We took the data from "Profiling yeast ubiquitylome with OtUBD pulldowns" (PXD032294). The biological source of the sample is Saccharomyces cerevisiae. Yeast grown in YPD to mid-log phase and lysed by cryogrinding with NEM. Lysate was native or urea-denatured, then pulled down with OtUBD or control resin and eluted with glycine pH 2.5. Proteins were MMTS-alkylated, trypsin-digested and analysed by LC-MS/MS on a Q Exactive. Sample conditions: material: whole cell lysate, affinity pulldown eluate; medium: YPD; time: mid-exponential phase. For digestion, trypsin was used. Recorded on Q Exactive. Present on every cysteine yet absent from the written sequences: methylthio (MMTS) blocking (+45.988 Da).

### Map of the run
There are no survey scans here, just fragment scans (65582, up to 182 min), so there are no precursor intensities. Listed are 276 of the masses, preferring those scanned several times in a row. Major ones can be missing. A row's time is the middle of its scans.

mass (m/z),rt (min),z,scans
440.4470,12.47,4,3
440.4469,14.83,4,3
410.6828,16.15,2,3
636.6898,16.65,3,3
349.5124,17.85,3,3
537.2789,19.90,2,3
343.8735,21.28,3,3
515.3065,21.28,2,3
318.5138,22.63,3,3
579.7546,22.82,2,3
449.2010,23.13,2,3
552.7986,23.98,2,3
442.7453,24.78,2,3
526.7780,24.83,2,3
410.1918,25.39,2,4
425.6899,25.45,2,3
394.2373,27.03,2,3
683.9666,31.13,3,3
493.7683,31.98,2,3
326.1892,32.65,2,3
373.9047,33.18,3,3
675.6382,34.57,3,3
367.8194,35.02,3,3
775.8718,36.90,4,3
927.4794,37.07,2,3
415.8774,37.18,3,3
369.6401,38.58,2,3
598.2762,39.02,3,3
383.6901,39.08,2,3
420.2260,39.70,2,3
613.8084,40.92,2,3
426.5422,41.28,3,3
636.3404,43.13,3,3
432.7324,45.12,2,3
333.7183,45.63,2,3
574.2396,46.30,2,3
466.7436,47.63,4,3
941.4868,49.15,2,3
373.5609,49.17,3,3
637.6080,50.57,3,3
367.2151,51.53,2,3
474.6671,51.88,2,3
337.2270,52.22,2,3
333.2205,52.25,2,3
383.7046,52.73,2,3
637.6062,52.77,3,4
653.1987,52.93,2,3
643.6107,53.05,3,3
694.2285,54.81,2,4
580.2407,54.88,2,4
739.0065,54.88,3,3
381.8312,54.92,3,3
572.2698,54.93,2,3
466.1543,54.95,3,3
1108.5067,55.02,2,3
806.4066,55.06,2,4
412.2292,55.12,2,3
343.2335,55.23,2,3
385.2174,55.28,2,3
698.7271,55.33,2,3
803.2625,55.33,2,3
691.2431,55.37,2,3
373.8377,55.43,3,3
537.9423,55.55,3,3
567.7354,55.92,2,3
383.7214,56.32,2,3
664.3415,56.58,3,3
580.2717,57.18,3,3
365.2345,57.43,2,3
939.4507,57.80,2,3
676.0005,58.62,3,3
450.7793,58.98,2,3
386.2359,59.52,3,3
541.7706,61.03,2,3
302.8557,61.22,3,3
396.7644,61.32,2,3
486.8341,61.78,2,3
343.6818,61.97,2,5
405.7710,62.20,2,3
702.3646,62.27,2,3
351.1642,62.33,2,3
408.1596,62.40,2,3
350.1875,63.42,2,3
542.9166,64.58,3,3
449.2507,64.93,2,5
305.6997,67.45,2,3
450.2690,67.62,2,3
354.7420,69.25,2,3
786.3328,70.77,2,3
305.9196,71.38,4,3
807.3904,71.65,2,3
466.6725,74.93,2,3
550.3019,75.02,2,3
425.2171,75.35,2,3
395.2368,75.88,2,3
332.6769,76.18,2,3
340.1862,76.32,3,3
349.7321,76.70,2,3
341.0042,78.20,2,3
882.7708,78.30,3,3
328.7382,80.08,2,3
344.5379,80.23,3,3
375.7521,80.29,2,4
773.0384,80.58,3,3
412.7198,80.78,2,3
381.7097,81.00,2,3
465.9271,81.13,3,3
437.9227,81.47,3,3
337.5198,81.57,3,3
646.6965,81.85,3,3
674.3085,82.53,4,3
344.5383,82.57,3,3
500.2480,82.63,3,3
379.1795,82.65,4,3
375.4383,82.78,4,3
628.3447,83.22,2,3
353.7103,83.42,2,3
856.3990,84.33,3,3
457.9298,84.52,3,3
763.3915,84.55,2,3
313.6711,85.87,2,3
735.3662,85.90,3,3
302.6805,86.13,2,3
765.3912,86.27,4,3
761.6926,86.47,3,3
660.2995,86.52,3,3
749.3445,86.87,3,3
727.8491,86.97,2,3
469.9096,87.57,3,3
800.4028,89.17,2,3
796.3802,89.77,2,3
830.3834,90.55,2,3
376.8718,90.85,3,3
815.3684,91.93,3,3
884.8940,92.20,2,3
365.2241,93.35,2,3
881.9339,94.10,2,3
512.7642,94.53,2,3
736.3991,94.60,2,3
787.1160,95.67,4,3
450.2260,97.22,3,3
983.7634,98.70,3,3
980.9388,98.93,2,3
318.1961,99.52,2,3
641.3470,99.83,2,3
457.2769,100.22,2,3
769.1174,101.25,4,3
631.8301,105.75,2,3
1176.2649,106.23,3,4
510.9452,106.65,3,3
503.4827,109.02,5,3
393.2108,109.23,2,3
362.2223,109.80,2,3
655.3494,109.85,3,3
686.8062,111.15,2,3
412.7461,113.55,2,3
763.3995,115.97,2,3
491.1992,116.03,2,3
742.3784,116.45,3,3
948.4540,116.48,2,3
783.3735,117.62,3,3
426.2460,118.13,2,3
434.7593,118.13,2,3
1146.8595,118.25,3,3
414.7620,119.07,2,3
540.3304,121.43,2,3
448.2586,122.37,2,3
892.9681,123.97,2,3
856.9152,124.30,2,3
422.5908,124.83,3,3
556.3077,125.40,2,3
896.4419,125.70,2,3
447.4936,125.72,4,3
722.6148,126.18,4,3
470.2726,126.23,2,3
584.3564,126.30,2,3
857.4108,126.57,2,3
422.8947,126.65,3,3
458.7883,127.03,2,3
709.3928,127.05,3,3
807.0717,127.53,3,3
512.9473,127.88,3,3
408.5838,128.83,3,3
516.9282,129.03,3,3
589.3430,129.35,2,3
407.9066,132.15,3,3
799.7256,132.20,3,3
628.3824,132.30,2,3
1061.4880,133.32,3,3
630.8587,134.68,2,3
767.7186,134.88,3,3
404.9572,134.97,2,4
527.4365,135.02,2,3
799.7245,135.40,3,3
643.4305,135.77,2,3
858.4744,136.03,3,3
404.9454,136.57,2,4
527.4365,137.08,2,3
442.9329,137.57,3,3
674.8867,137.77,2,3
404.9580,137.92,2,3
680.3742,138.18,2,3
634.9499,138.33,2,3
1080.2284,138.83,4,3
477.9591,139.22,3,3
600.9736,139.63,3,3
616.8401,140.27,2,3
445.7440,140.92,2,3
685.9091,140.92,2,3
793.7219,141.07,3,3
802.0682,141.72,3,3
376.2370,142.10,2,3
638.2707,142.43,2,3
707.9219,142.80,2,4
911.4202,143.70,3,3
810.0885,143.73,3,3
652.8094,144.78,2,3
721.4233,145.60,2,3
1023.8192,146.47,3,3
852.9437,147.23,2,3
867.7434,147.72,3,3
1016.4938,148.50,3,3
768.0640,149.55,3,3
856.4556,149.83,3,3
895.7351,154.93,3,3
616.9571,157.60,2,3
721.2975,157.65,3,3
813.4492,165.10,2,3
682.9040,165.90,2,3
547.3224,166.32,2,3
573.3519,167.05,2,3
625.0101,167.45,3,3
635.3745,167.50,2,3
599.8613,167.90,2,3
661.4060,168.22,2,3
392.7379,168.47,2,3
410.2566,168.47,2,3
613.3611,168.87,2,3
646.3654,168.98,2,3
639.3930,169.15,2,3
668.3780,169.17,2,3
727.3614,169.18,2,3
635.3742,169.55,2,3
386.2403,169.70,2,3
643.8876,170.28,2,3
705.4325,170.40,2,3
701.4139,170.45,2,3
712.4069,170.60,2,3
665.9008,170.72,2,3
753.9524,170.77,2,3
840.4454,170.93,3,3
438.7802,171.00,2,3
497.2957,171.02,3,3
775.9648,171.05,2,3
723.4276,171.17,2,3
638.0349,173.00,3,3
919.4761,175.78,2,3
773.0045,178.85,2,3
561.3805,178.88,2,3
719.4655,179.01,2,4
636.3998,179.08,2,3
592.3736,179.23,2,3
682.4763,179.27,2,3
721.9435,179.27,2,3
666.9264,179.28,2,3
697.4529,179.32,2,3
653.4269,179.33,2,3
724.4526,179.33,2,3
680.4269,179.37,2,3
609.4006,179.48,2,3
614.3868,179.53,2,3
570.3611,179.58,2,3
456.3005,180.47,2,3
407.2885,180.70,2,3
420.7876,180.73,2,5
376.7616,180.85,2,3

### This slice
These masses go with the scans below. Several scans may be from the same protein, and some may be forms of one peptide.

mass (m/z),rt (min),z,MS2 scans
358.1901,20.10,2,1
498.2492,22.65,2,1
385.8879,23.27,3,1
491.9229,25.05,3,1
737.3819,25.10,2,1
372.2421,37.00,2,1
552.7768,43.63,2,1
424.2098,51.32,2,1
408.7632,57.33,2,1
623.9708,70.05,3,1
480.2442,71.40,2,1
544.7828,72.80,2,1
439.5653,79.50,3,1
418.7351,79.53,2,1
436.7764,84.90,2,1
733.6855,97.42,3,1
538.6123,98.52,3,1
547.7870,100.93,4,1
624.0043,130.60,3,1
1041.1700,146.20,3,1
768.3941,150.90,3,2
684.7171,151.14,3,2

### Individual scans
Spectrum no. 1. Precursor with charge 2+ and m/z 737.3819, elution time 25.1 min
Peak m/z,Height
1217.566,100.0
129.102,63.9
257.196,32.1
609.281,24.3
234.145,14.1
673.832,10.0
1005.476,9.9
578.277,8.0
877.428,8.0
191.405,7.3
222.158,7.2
Marked peaks: 234.145 [y2 +SK]; 578.277 [y5 +SQE]; 877.428 [y8 +ADL]; 1005.476 [y9 +Q]; 1217.566 [y11 +PD]; 609.281 [y11(2+)]; 257.196 [b2 +KK]; 129.102 [y1-H2O]
Rank 1: KKPDQADLSQESK (strong, 90%)
Protein: Serine/threonine-protein kinase RCK2 (RCK2, P38623)

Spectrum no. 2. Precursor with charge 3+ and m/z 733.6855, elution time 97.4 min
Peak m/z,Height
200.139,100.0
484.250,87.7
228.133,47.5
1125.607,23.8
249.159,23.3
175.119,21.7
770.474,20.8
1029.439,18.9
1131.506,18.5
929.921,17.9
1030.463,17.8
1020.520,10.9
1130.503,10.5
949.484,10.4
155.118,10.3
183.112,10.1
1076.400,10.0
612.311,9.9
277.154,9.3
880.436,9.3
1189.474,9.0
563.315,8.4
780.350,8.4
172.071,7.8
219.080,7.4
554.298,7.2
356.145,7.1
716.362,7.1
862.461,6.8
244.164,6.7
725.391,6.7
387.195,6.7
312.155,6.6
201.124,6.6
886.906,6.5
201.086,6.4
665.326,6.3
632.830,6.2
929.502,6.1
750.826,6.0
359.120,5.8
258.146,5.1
Marked peaks: 175.119 [y1 +R]; 387.195 [y3 +PD]; 484.250 [y4 +P]; 612.311 [y5 +Q]; 725.391 [y6 +L]; 862.461 [y7 +H]; 949.484 [y8 +S]; 1020.520 [y9 +A]; 929.921 [y17(2+)]; 228.133 [b2 +NI]; 716.362 [b7]; 200.139 [a2]; 183.112 [int. IS-H2O]; 201.124 [int. IS]
Rank 1: NIISSSNDNSFASHLQPPDR (very strong, 99%)
Protein: Beta-glucan synthesis-associated protein SKN1 (SKN1, P33336)

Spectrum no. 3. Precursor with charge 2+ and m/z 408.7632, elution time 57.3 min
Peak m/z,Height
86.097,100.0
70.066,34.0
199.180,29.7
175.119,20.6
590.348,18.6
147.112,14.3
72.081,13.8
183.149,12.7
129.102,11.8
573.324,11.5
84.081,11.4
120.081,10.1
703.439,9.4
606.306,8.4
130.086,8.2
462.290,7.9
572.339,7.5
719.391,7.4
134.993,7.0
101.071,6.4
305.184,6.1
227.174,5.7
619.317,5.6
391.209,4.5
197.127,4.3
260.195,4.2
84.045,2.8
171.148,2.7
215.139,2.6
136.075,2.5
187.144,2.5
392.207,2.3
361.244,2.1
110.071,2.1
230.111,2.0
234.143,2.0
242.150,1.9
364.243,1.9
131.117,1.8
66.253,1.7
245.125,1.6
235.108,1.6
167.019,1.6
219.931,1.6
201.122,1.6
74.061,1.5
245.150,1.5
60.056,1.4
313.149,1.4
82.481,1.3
Marked peaks: 147.112 [y1 +K]; 260.195 [y2 +L]; 361.244 [y3 +T]; 462.290 [y4 +T]; 590.348 [y5 +Q]; 703.439 [y6 +L]; 227.174 [b2 +LL]; 129.102 [y1-H2O]; 130.086 [y1-NH3]; 572.339 [y5-H2O]; 573.324 [y5-NH3]; 199.180 [a2]; 187.144 [int. TL-CO]; 197.127 [int. TL-H2O]; 215.139 [int. TL]; 230.111 [int. QT]; 242.150 [int. LQ]; 74.061 [immonium T]; 84.045 [immonium Q-NH3]; 84.081 [immonium K-NH3]; 86.097 [immonium L/I]; 101.071 [immonium Q]
Rank 1: LLQTTLK (strong, 95%); or ILQTTIK (very weak, 5%)
The I/L forms fit the peaks equally well.
Protein: Mediator of RNA polymerase II transcription subunit 5 (NUT1, P53114) (or a close relative)

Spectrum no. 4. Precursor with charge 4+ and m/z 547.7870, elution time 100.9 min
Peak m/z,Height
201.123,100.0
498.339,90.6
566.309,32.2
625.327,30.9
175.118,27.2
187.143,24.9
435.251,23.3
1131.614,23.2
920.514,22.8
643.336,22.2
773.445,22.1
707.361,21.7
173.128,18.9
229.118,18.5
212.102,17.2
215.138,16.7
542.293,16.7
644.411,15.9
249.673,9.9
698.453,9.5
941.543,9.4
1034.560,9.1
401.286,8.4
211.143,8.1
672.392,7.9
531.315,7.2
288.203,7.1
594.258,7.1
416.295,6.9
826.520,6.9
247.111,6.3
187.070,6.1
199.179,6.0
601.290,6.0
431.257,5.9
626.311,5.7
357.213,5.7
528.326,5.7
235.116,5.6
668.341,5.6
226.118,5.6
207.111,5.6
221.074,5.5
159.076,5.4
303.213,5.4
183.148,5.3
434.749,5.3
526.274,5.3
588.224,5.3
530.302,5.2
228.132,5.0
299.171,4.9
Marked peaks: 175.118 [y1 +R]; 303.213 [y2 +K]; 416.295 [y3 +I]; 531.315 [y4 +D]; 644.411 [y5 +I]; 773.445 [y6 +E]; 920.514 [y7 +F]; 1034.560 [y8 +N]; 1131.614 [y9 +P]; 566.309 [y9(2+)]; 357.213 [b3 +KDL]; 542.293 [b5 +GQ]; 643.336 [b6 +T]; 226.118 [b2-H2O]; 625.327 [b6-H2O]; 626.311 [b6-NH3]; 299.171 [int. LGQ]
Rank 1: KDLGQTVEGEPNFEIDIKR (very strong, 99%)
Protein: T-complex protein 1 subunit gamma (CCT3, P39077)

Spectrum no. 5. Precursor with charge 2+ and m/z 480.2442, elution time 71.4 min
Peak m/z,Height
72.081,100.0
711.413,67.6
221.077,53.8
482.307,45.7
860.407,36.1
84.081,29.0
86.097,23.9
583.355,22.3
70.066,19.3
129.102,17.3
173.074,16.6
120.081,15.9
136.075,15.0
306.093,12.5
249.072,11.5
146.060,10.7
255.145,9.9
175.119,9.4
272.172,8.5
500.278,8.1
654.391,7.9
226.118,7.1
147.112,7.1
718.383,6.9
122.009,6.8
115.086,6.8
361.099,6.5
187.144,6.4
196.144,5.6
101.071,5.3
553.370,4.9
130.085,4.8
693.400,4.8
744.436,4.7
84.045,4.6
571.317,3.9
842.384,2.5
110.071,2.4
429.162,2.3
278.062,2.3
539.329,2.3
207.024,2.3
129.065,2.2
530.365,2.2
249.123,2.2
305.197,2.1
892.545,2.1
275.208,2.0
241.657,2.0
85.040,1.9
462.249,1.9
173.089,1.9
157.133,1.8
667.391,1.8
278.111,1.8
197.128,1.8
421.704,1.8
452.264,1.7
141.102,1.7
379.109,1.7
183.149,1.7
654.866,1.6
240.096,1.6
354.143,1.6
Marked peaks: 175.119 [y1 +R]; 272.172 [y2 +P]; 482.307 [y4 +PL]; 241.657 [y4(2+)]; 583.355 [y5 +T]; 654.391 [y6 +A]; 711.413 [y7 +G]; 860.407 [y8 +C]; 249.072 [b2 +VC]; 306.093 [b3 +G]; 255.145 [y2-NH3]; 693.400 [y7-H2O]; 421.704 [y8-H2O(2+)]; 221.077 [a2]; 101.071 [int. GA-CO]; 129.065 [int. GA]; 207.024 [int. CG]; 278.062 [int. CGA]; 379.109 [int. CGAT]; 70.066 [immonium P]; 72.081 [immonium V]; 86.097 [immonium L/I]
Rank 1: VCGATPLPR (very strong, 99%)
Protein: T-complex protein 1 subunit theta (CCT8, P47079)

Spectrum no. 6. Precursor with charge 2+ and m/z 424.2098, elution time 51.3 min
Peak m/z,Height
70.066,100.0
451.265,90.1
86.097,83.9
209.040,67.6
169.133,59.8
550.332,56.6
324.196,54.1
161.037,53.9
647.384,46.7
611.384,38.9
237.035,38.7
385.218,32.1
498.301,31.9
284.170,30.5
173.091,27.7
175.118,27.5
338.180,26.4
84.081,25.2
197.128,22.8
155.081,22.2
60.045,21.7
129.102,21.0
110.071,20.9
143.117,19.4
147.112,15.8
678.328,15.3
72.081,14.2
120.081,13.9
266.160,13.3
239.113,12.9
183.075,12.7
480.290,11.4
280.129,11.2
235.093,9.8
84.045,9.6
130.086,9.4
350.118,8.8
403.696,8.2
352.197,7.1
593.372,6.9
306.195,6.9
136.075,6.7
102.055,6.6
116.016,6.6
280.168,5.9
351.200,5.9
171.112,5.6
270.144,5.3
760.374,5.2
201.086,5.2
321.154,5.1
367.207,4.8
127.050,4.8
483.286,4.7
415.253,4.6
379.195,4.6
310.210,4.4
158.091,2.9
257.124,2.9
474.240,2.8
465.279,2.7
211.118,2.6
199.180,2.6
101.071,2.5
Marked peaks: 147.112 [y1 +K]; 284.170 [y2 +H]; 385.218 [y3 +T]; 498.301 [y4 +L]; 611.384 [y5 +L]; 306.195 [y5(2+)]; 760.374 [y6 +C]; 237.035 [b2 +SC]; 350.118 [b3 +L]; 129.102 [y1-H2O]; 130.086 [y1-NH3]; 266.160 [y2-H2O]; 367.207 [y3-H2O]; 480.290 [y4-H2O]; 593.372 [y5-H2O]; 60.045 [a1]; 209.040 [a2]; 352.197 [int. LTH]; 465.279 [int. LLTH]; 84.081 [immonium K-NH3]; 86.097 [immonium L/I]; 110.071 [immonium H]
Rank 1: SCLLTHK (very strong, 99%)
Protein: Epsin-5 (ENT5, Q03769)

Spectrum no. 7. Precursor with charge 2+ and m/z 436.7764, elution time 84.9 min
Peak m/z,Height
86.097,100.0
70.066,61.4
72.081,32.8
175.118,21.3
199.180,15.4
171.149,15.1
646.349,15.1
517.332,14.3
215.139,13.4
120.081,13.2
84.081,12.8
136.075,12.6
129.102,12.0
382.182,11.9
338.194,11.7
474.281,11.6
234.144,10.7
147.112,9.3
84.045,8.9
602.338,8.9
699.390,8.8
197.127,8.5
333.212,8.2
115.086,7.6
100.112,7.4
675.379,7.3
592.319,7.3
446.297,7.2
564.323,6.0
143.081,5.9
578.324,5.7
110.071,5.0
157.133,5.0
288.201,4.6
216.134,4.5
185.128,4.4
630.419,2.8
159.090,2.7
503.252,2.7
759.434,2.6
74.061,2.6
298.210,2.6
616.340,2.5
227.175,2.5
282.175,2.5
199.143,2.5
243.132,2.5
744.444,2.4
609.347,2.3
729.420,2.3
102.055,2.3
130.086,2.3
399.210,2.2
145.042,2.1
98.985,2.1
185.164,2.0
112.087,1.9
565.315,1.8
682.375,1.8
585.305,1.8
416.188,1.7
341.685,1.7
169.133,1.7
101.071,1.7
Marked peaks: 147.112 [y1 +K]; 234.144 [y2 +S]; 333.212 [y3 +V]; 446.297 [y4 +I]; 517.332 [y5 +A]; 630.419 [y6 +I]; 243.132 [b2 +EL]; 129.102 [y1-H2O]; 130.086 [y1-NH3]; 216.134 [y2-H2O]; 102.055 [a1]; 215.139 [a2]; 298.210 [int. LIA]; 72.081 [immonium V]; 84.045 [immonium E-H2O]; 84.081 [immonium K-NH3]; 86.097 [immonium L/I]
Rank 1: ELIAIVSK (very strong, 99%)
Protein: Mediator of RNA polymerase II transcription subunit 5 (NUT1, P53114)

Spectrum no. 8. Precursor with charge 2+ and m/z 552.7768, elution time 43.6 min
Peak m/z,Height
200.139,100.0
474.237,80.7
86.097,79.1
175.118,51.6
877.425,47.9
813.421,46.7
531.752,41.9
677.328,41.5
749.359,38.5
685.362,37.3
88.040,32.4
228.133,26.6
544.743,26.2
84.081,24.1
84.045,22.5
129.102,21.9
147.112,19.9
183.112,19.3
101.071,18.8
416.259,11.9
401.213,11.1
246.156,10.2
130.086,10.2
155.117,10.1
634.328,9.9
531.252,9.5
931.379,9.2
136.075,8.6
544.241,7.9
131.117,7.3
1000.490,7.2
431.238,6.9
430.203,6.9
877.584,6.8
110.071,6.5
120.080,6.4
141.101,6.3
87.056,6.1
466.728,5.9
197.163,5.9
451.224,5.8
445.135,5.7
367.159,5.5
Marked peaks: 175.118 [y1 +R]; 246.156 [y2 +A]; 416.259 [y4 +AV]; 634.328 [y6 +AM[+15.9949]]; 749.359 [y7 +D]; 877.425 [y8 +Q]; 228.133 [b2 +NL]; 685.362 [y7-CH4SO]; 813.421 [y8-CH4SO]; 430.203 [y8-H2O(2+)]; 87.056 [a1]; 200.139 [a2]; 84.045 [immonium Q-NH3]; 86.097 [immonium L/I]; 88.040 [immonium D]; 101.071 [immonium Q]
Rank 1: NLQDAM[+15.9949]AVAR (very strong, 99%)
Protein: T-complex protein 1 subunit gamma (CCT3, P39077)

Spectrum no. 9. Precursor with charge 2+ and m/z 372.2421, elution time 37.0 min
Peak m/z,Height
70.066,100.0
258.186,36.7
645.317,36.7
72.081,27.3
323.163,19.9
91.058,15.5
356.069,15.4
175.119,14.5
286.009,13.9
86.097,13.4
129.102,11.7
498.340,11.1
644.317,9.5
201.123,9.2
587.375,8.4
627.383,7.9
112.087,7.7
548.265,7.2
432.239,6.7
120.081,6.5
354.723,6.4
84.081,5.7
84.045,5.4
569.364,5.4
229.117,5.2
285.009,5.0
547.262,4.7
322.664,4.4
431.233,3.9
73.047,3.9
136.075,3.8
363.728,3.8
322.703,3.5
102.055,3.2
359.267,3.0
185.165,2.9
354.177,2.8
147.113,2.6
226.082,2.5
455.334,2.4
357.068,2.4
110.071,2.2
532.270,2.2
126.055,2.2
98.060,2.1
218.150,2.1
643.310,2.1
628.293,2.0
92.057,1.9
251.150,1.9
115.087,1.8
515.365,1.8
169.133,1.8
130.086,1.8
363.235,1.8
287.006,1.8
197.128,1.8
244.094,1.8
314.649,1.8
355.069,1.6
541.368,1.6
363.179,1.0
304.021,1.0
Marked peaks: none
Rank 1: none found

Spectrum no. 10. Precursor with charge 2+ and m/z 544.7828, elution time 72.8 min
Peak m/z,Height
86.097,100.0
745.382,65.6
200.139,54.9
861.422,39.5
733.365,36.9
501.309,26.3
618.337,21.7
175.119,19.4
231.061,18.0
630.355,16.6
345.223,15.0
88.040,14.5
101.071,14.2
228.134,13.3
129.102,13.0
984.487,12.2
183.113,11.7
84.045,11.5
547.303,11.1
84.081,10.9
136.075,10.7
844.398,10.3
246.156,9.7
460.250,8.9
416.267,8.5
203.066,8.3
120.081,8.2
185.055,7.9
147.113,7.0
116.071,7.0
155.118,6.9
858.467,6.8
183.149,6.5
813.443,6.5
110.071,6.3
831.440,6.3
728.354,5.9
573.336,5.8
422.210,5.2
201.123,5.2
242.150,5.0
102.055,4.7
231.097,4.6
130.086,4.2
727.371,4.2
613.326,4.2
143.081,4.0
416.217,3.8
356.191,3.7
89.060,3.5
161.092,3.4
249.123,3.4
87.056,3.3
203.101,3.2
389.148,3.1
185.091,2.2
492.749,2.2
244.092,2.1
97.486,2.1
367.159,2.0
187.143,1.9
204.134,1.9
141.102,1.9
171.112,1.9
Relative to scan 8, this peptide measures about 15.99 Da lighter. The peaks in common include that scan's b2, y1 and y2. Moved by the same mass: scan 8's y6 to 618.337, y7 to 733.365, y8 to 861.422.
Marked peaks: 175.119 [y1 +R]; 246.156 [y2 +A]; 345.223 [y3 +V]; 547.303 [y5 +MA]; 618.337 [y6 +A]; 733.365 [y7 +D]; 861.422 [y8 +Q]; 228.134 [b2 +NL]; 356.191 [b3 +Q]; 844.398 [y8-NH3]; 422.210 [y8-H2O(2+)]; 87.056 [a1]; 200.139 [a2]; 171.112 [int. AV]; 242.150 [int. LQ]; 244.092 [int. QD]; 389.148 [int. DAMA]; 84.045 [immonium Q-NH3]; 86.097 [immonium L/I]; 88.040 [immonium D]; 101.071 [immonium Q]
Rank 1: NLQDAMAVAR (strong, 90%)
Protein: T-complex protein 1 subunit gamma (CCT3, P39077)

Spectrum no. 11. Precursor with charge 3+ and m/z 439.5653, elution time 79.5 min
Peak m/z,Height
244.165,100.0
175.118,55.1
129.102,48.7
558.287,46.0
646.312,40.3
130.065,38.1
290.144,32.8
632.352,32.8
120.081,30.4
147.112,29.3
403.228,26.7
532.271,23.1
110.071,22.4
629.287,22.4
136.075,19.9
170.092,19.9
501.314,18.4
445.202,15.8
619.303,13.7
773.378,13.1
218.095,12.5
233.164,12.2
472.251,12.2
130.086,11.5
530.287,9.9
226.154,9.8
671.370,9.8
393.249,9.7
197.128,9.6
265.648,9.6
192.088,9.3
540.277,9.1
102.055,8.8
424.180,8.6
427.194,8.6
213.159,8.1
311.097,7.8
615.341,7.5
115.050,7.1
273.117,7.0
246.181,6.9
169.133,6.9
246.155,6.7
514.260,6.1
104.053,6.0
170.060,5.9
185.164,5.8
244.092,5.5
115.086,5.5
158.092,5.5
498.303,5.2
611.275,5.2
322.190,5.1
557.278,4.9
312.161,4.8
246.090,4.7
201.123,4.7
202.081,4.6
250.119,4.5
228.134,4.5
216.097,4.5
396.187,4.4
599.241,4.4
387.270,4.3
Marked peaks: 175.118 [y1 +R]; 290.144 [y2 +D]; 403.228 [y3 +I]; 532.271 [y4 +E]; 646.312 [y5 +N]; 115.050 [b2 +GG]; 202.081 [b3 +S]; 445.202 [b5 +KD]; 558.287 [b6 +I]; 671.370 [b7 +L]; 158.092 [y1-NH3]; 273.117 [y2-NH3]; 514.260 [y4-H2O]; 629.287 [y5-NH3]; 312.161 [b4-H2O]; 427.194 [b5-H2O]; 540.277 [b6-H2O]; 102.055 [immonium E]
Rank 1: GGSKDILNEIDR (very strong, 99%)
Protein: T-complex protein 1 subunit gamma (CCT3, P39077)

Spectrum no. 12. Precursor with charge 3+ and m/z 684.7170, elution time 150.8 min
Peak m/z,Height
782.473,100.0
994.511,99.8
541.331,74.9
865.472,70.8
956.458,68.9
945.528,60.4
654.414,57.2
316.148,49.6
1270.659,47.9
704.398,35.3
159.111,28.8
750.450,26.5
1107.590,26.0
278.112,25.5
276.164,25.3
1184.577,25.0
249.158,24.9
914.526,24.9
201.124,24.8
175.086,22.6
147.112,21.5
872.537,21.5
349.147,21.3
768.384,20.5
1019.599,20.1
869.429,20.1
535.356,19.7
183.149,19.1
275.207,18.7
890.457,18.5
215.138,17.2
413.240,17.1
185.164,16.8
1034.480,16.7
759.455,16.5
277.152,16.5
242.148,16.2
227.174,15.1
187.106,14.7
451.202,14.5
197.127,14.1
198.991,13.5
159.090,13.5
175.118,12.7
Marked peaks: 147.112 [y1 +K]; 275.207 [y2 +K]; 535.356 [y4 +FL]; 750.450 [y6 +SQ]; 865.472 [y7 +D]; 994.511 [y8 +E]; 1107.590 [y9 +L]; 1270.659 [y10 +Y]; 541.331 [b5]; 654.414 [b6 +L]; 782.473 [b7 +Q]; 945.528 [b8 +Y]; 227.174 [int. LI]; 242.148 [int. LQ]; 249.158 [int. YL-CO]; 277.152 [int. YL]; 413.240 [int. GELI]
Rank 1: KGELILQYLEDSQFLKK (very strong, 99%)
Protein: Epsin-5 (ENT5, Q03769)

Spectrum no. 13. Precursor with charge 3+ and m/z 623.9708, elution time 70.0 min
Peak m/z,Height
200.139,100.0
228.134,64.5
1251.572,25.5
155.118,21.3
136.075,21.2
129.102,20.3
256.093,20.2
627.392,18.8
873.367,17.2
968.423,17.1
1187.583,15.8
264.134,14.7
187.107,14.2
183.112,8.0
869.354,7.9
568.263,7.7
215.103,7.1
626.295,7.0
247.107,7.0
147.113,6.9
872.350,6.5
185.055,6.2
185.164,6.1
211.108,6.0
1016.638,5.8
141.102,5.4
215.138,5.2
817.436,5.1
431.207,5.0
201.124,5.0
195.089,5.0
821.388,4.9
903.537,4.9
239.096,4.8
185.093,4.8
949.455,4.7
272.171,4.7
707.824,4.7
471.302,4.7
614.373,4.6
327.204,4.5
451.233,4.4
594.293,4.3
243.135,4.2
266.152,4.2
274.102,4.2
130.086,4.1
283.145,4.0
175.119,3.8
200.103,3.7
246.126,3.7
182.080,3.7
Marked peaks: 147.113 [y1 +K]; 431.207 [y3 +HM[+15.9949]]; 568.263 [y4 +H]; 869.354 [y7 +ADD]; 968.423 [y8 +V]; 1251.572 [y11 +PSV]; 626.295 [y11(2+)]; 707.824 [y12(2+) +Y]; 821.388 [y14(2+) +VQ]; 228.134 [b2 +NI]; 327.204 [b3 +V]; 129.102 [y1-H2O]; 130.086 [y1-NH3]; 1187.583 [y11-CH4SO]; 594.293 [y11-CH4SO(2+)]; 211.108 [b2-NH3]; 200.139 [a2]; 185.093 [int. PS]; 187.107 [int. SV]; 136.075 [immonium Y]
Rank 1: NIVQYPSVVADDHHM[+15.9949]K picked at isotope +1 (strong, 95%)
Protein: Serine/threonine-protein kinase RCK2 (RCK2, P38623)

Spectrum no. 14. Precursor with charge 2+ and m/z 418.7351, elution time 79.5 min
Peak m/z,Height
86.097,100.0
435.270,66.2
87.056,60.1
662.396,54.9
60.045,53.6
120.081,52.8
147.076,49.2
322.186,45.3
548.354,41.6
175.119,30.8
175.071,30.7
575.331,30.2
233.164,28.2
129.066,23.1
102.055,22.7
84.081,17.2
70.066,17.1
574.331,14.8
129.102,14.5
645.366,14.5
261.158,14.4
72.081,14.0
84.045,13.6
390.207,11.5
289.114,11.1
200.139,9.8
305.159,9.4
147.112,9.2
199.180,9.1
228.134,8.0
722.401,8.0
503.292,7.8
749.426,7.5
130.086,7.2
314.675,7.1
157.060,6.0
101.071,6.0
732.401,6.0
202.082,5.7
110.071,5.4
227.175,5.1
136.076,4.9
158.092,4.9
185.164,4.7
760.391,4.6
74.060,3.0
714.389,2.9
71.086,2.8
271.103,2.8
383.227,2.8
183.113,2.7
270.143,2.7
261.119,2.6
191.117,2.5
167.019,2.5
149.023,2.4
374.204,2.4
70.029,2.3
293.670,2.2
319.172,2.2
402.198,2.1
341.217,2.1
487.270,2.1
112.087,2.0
Marked peaks: 175.119 [y1 +R]; 322.186 [y2 +F]; 435.270 [y3 +L]; 548.354 [y4 +L]; 662.396 [y5 +N]; 749.426 [y6 +S]; 175.071 [b2 +SS]; 289.114 [b3 +N]; 402.198 [b4 +L]; 158.092 [y1-NH3]; 305.159 [y2-NH3]; 645.366 [y5-NH3]; 732.401 [y6-NH3]; 157.060 [b2-H2O]; 271.103 [b3-H2O]; 60.045 [a1]; 147.076 [a2]; 261.119 [a3]; 374.204 [a4]; 199.180 [int. LL-CO]; 200.139 [int. NL-CO]; 202.082 [int. SN]; 227.175 [int. LL]; 228.134 [int. NL]; 233.164 [int. LF-CO]; 261.158 [int. LF]; 341.217 [int. NLL]; 86.097 [immonium L/I]; 87.056 [immonium N]; 112.087 [immonium R-NH3]; 120.081 [immonium F]
Rank 1: SSNLLFR (very strong, 99%)
Protein: Uncharacterized membrane protein YCR061W (YCR061W, P25639)

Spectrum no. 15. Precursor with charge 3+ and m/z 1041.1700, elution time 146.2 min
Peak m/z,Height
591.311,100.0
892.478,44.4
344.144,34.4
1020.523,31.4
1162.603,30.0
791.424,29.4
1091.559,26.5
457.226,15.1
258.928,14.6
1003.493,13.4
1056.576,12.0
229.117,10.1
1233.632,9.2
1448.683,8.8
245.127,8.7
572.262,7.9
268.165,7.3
Marked peaks: 591.311 [y5]; 791.424 [y7 +SL]; 892.478 [y8 +T]; 1020.523 [y9 +Q]; 1091.559 [y10 +A]; 1162.603 [y11 +A]; 1233.632 [y12 +A]; 229.117 [b2 +ID]; 344.144 [b3 +D]; 457.226 [b4 +L]; 1003.493 [y9-NH3]; 245.127 [int. PF]
Rank 1: IDDLLDWDGPKSDTDTTAAAQTSLPFAEK (strong, 90%)
Protein: Epsin-5 (ENT5, Q03769)

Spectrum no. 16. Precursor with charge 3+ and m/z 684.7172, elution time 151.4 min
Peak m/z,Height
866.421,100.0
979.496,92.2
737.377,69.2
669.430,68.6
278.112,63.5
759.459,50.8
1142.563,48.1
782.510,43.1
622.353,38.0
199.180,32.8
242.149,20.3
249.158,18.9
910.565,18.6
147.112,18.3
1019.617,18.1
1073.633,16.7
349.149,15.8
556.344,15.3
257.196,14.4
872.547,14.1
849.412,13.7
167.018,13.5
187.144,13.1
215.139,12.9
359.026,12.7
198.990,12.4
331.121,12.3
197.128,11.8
Marked peaks: 147.112 [y1 +K]; 622.353 [y5]; 737.377 [y6 +D]; 866.421 [y7 +E]; 979.496 [y8 +L]; 1142.563 [y9 +Y]; 257.196 [b2 +KK]; 556.344 [b5 +GEL]; 669.430 [b6 +I]; 782.510 [b7 +L]; 910.565 [b8 +Q]; 1073.633 [b9 +Y]; 242.149 [int. LQ]; 331.121 [int. DSQ]
Rank 1: KKGELILQYLEDSQFLK (very strong, 99%)
Protein: Epsin-5 (ENT5, Q03769)

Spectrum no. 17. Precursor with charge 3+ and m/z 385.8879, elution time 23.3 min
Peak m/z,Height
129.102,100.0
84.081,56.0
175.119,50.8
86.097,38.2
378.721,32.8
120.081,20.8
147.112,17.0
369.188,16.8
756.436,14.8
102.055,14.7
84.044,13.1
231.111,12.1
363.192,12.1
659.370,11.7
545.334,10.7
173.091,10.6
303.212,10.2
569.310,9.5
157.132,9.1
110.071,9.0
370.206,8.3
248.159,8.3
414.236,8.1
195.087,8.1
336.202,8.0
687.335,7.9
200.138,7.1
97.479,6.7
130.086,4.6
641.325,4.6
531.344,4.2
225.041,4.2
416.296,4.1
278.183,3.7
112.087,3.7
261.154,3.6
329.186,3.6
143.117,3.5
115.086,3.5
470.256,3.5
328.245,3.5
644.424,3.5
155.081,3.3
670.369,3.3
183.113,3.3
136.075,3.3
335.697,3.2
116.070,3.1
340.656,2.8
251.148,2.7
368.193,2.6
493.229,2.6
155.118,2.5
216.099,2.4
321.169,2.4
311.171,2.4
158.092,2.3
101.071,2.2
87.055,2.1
Marked peaks: 175.119 [y1 +R]; 303.212 [y2 +K]; 416.296 [y3 +L]; 545.334 [y4 +E]; 659.370 [y5 +N]; 756.436 [y6 +P]; 378.721 [y6(2+)]; 414.236 [y7(2+) +A]; 200.138 [b2 +AK]; 329.186 [b3 +E]; 158.092 [y1-NH3]; 370.206 [y6-NH3(2+)]; 470.256 [y8-NH3(2+)]; 183.113 [b2-NH3]; 311.171 [b3-H2O]; 84.044 [immonium E-H2O]; 84.081 [immonium K-NH3]; 86.097 [immonium L/I]; 87.055 [immonium N]; 102.055 [immonium E]; 112.087 [immonium R-NH3]
Rank 1: AKEAPNELKR (very strong, 99%)
Protein: MAP-homologous protein 1 (MHP1, P43638)

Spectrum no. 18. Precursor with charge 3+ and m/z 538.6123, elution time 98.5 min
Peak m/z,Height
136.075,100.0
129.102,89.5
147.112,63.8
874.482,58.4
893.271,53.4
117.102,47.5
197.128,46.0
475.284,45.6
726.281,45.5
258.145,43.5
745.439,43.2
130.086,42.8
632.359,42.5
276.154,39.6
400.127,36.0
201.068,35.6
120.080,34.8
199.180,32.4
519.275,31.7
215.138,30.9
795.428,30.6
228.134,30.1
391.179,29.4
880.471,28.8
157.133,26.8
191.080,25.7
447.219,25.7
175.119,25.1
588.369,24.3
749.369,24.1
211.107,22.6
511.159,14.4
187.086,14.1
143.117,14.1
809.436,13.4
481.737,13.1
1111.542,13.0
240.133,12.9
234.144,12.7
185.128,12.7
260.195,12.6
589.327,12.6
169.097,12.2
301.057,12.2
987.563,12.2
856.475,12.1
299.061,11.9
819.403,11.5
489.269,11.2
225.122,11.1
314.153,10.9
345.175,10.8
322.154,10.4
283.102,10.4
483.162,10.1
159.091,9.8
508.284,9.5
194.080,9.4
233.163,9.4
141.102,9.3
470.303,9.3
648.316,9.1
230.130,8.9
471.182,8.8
Marked peaks: none
Rank 1: no confident match

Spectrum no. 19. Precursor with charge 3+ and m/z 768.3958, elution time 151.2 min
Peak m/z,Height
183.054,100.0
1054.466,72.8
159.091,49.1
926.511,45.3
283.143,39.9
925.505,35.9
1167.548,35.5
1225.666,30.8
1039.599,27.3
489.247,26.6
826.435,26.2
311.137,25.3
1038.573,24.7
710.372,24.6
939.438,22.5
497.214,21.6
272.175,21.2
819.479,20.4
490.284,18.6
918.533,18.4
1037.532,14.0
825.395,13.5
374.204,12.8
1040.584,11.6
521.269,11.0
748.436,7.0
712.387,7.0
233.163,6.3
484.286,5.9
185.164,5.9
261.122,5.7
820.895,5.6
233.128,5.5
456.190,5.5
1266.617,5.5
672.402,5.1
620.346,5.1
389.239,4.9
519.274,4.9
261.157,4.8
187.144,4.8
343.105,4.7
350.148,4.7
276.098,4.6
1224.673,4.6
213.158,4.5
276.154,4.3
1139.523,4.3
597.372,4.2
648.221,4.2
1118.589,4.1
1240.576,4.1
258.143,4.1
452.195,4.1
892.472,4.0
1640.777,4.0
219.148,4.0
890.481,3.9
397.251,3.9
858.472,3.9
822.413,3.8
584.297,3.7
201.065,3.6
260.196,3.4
Marked peaks: none
Rank 1: none found

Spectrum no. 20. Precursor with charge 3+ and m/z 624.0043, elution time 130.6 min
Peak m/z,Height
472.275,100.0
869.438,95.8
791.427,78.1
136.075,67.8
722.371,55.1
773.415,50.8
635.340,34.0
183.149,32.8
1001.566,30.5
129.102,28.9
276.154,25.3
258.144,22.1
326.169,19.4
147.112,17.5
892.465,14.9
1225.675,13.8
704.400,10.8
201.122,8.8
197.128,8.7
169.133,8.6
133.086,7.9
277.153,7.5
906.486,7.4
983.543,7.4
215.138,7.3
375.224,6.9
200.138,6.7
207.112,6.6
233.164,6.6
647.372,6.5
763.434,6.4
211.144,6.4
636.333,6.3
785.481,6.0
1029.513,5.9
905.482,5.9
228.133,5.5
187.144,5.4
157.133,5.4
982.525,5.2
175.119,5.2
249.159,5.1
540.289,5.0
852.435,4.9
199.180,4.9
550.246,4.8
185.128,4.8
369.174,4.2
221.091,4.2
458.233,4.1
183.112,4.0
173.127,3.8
Marked peaks: 147.112 [y1 +K]; 276.154 [y2 +E]; 375.224 [y3 +V]; 472.275 [y4 +P]; 635.340 [y5 +Y]; 722.371 [y6 +S]; 869.438 [y7 +F]; 982.525 [y8 +I]; 540.289 [y9(2+) +P]; 647.372 [b5]; 704.400 [b6 +G]; 791.427 [b7 +S]; 1001.566 [b9 +PI]; 129.102 [y1-H2O]; 258.144 [y2-H2O]; 773.415 [b7-H2O]; 983.543 [b9-H2O]; 763.434 [a7]; 169.133 [int. PV-CO]; 183.149 [int. PI-CO]; 197.128 [int. PV]; 211.144 [int. PI]; 249.159 [int. LY-CO]; 277.153 [int. LY]; 326.169 [int. PVE]; 136.075 [immonium Y]
Rank 1: KLYLEGSPIFSYPVEK (very strong, 99%)
Protein: 2-dehydropantoate 2-reductase (PAN5, P38787)

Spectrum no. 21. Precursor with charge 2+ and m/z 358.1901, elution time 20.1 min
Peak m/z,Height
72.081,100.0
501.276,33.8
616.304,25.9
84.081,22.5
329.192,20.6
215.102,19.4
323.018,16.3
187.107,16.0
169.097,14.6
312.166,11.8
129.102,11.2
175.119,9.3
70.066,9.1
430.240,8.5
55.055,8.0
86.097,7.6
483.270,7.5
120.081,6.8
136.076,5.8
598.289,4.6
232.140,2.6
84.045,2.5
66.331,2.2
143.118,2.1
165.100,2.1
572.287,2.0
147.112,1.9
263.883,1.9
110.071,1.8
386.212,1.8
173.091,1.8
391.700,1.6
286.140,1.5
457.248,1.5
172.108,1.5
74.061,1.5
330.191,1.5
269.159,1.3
Marked peaks: 175.119 [y1 +R]; 232.140 [y2 +G]; 329.192 [y3 +P]; 430.240 [y4 +T]; 501.276 [y5 +A]; 616.304 [y6 +D]; 215.102 [b2 +VD]; 286.140 [b3 +A]; 312.166 [y3-NH3]; 483.270 [y5-H2O]; 598.289 [y6-H2O]; 187.107 [a2]; 173.091 [int. AT]; 70.066 [immonium P]; 72.081 [immonium V]; 74.061 [immonium T]
Rank 1: VDATPGR (very strong, 99%)
Protein: Cytochrome c oxidase subunit 2 (COX2, P00410)

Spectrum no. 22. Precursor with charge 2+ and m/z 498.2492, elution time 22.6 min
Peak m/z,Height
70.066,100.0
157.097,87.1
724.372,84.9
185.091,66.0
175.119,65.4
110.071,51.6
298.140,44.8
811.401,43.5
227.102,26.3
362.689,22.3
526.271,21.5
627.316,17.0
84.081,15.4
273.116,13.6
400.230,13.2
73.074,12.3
Marked peaks: 175.119 [y1 +R]; 526.271 [y4 +HVD]; 627.316 [y5 +T]; 724.372 [y6 +P]; 362.689 [y6(2+)]; 811.401 [y7 +S]; 185.091 [b2 +SP]; 273.116 [y2-NH3]; 157.097 [a2]; 70.066 [immonium P]; 110.071 [immonium H]
Rank 1: SPSPTHVDR (very strong, 99%)
Protein: MAP-homologous protein 1 (MHP1, P43638)

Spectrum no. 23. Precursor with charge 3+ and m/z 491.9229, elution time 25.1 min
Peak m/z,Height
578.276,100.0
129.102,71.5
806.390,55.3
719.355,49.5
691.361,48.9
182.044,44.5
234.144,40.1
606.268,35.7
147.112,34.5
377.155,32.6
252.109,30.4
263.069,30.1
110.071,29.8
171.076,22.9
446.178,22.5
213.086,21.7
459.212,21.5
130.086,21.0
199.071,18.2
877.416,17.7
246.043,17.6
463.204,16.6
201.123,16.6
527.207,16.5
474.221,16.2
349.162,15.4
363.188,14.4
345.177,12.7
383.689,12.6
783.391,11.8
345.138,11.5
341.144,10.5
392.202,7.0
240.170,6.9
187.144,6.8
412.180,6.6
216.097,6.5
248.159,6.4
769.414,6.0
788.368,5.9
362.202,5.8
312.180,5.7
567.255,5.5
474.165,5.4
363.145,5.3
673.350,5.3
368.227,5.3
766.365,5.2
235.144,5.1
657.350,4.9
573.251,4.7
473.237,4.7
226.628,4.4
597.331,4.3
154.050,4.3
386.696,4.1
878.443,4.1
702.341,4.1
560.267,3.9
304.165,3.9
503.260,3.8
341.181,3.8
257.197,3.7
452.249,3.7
The same neutral mass as scan 1, in a different charge state and at about the same time. The peaks in common include scan 1's b2, y2, y5 and y8.
Marked peaks: 147.112 [y1 +K]; 234.144 [y2 +S]; 363.188 [y3 +E]; 578.276 [y5 +SQ]; 691.361 [y6 +L]; 806.390 [y7 +D]; 877.416 [y8 +A]; 257.197 [b2 +KK]; 129.102 [b2(2+)]; 235.144 [b4(2+) +PD]; 597.331 [b5 +Q]; 783.391 [b7 +AD]; 392.202 [b7(2+)]; 130.086 [y1-NH3]; 345.177 [y3-H2O]; 473.237 [y4-H2O]; 474.221 [y4-NH3]; 560.267 [y5-H2O]; 673.350 [y6-H2O]; 788.368 [y7-H2O]; 240.170 [b2-NH3]; 452.249 [b4-NH3]; 226.628 [b4-NH3(2+)]; 766.365 [b7-NH3]; 383.689 [b7-NH3(2+)]; 201.123 [int. LS]; 213.086 [int. PD]; 216.097 [int. SQ]; 341.144 [int. PDQ]; 341.181 [int. KPD]; 345.138 [int. SQE]; 412.180 [int. PDQA]; 527.207 [int. PDQAD]
Rank 1: KKPDQADLSQESK (very strong, 99%)
Protein: Serine/threonine-protein kinase RCK2 (RCK2, P38623)

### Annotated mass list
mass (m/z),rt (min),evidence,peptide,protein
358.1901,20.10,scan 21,VDATPGR,COX2
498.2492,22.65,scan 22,SPSPTHVDR,MHP1
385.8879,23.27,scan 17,AKEAPNELKR,MHP1
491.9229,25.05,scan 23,KKPDQADLSQESK,RCK2
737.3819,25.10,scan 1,KKPDQADLSQESK,RCK2
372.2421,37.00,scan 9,unknown,-
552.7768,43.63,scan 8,NLQDAM[+15.9949]AVAR,CCT3
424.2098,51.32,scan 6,SCLLTHK,ENT5
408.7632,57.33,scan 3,LLQTTLK,NUT1 (or a close relative)
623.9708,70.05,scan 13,NIVQYPSVVADDHHM[+15.9949]K picked at isotope +1,RCK2
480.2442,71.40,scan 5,VCGATPLPR,CCT8
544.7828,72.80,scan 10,NLQDAMAVAR,CCT3
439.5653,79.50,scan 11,GGSKDILNEIDR,CCT3
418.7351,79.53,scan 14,SSNLLFR,YCR061W
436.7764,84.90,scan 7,ELIAIVSK,NUT1
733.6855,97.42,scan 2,NIISSSNDNSFASHLQPPDR,SKN1
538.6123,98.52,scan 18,unknown,-
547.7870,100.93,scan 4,KDLGQTVEGEPNFEIDIKR,CCT3
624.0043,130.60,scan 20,KLYLEGSPIFSYPVEK,PAN5
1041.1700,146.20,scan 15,IDDLLDWDGPKSDTDTTAAAQTSLPFAEK,ENT5
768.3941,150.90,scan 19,unknown,-
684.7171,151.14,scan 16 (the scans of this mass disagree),KKGELILQYLEDSQFLK,ENT5

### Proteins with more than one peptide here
- Scans 1, 13 and 23: 2 peptides of Serine/threonine-protein kinase RCK2 (RCK2, P38623). These scans cover residues 11-23 and 55-70 of its 610 residues.
- Scans 3 and 7: 2 peptides of Mediator of RNA polymerase II transcription subunit 5 (NUT1, P53114). These scans cover residues 180-194 of its 1132 residues. 1 of the peptides could also come from a close relative.
- Scans 4, 8, 10 and 11: 3 peptides of T-complex protein 1 subunit gamma (CCT3, P39077). These scans cover residues 184-202 and 383-404 of its 534 residues.
- Scans 6, 12, 15 and 16: 4 peptides of Epsin-5 (ENT5, Q03769). These scans cover residues 130-136, 165-182 and 352-380 of its 411 residues.
- Scans 17 and 22: 2 peptides of MAP-homologous protein 1 (MHP1, P43638). These scans cover residues 174-182 and 565-574 of its 1398 residues.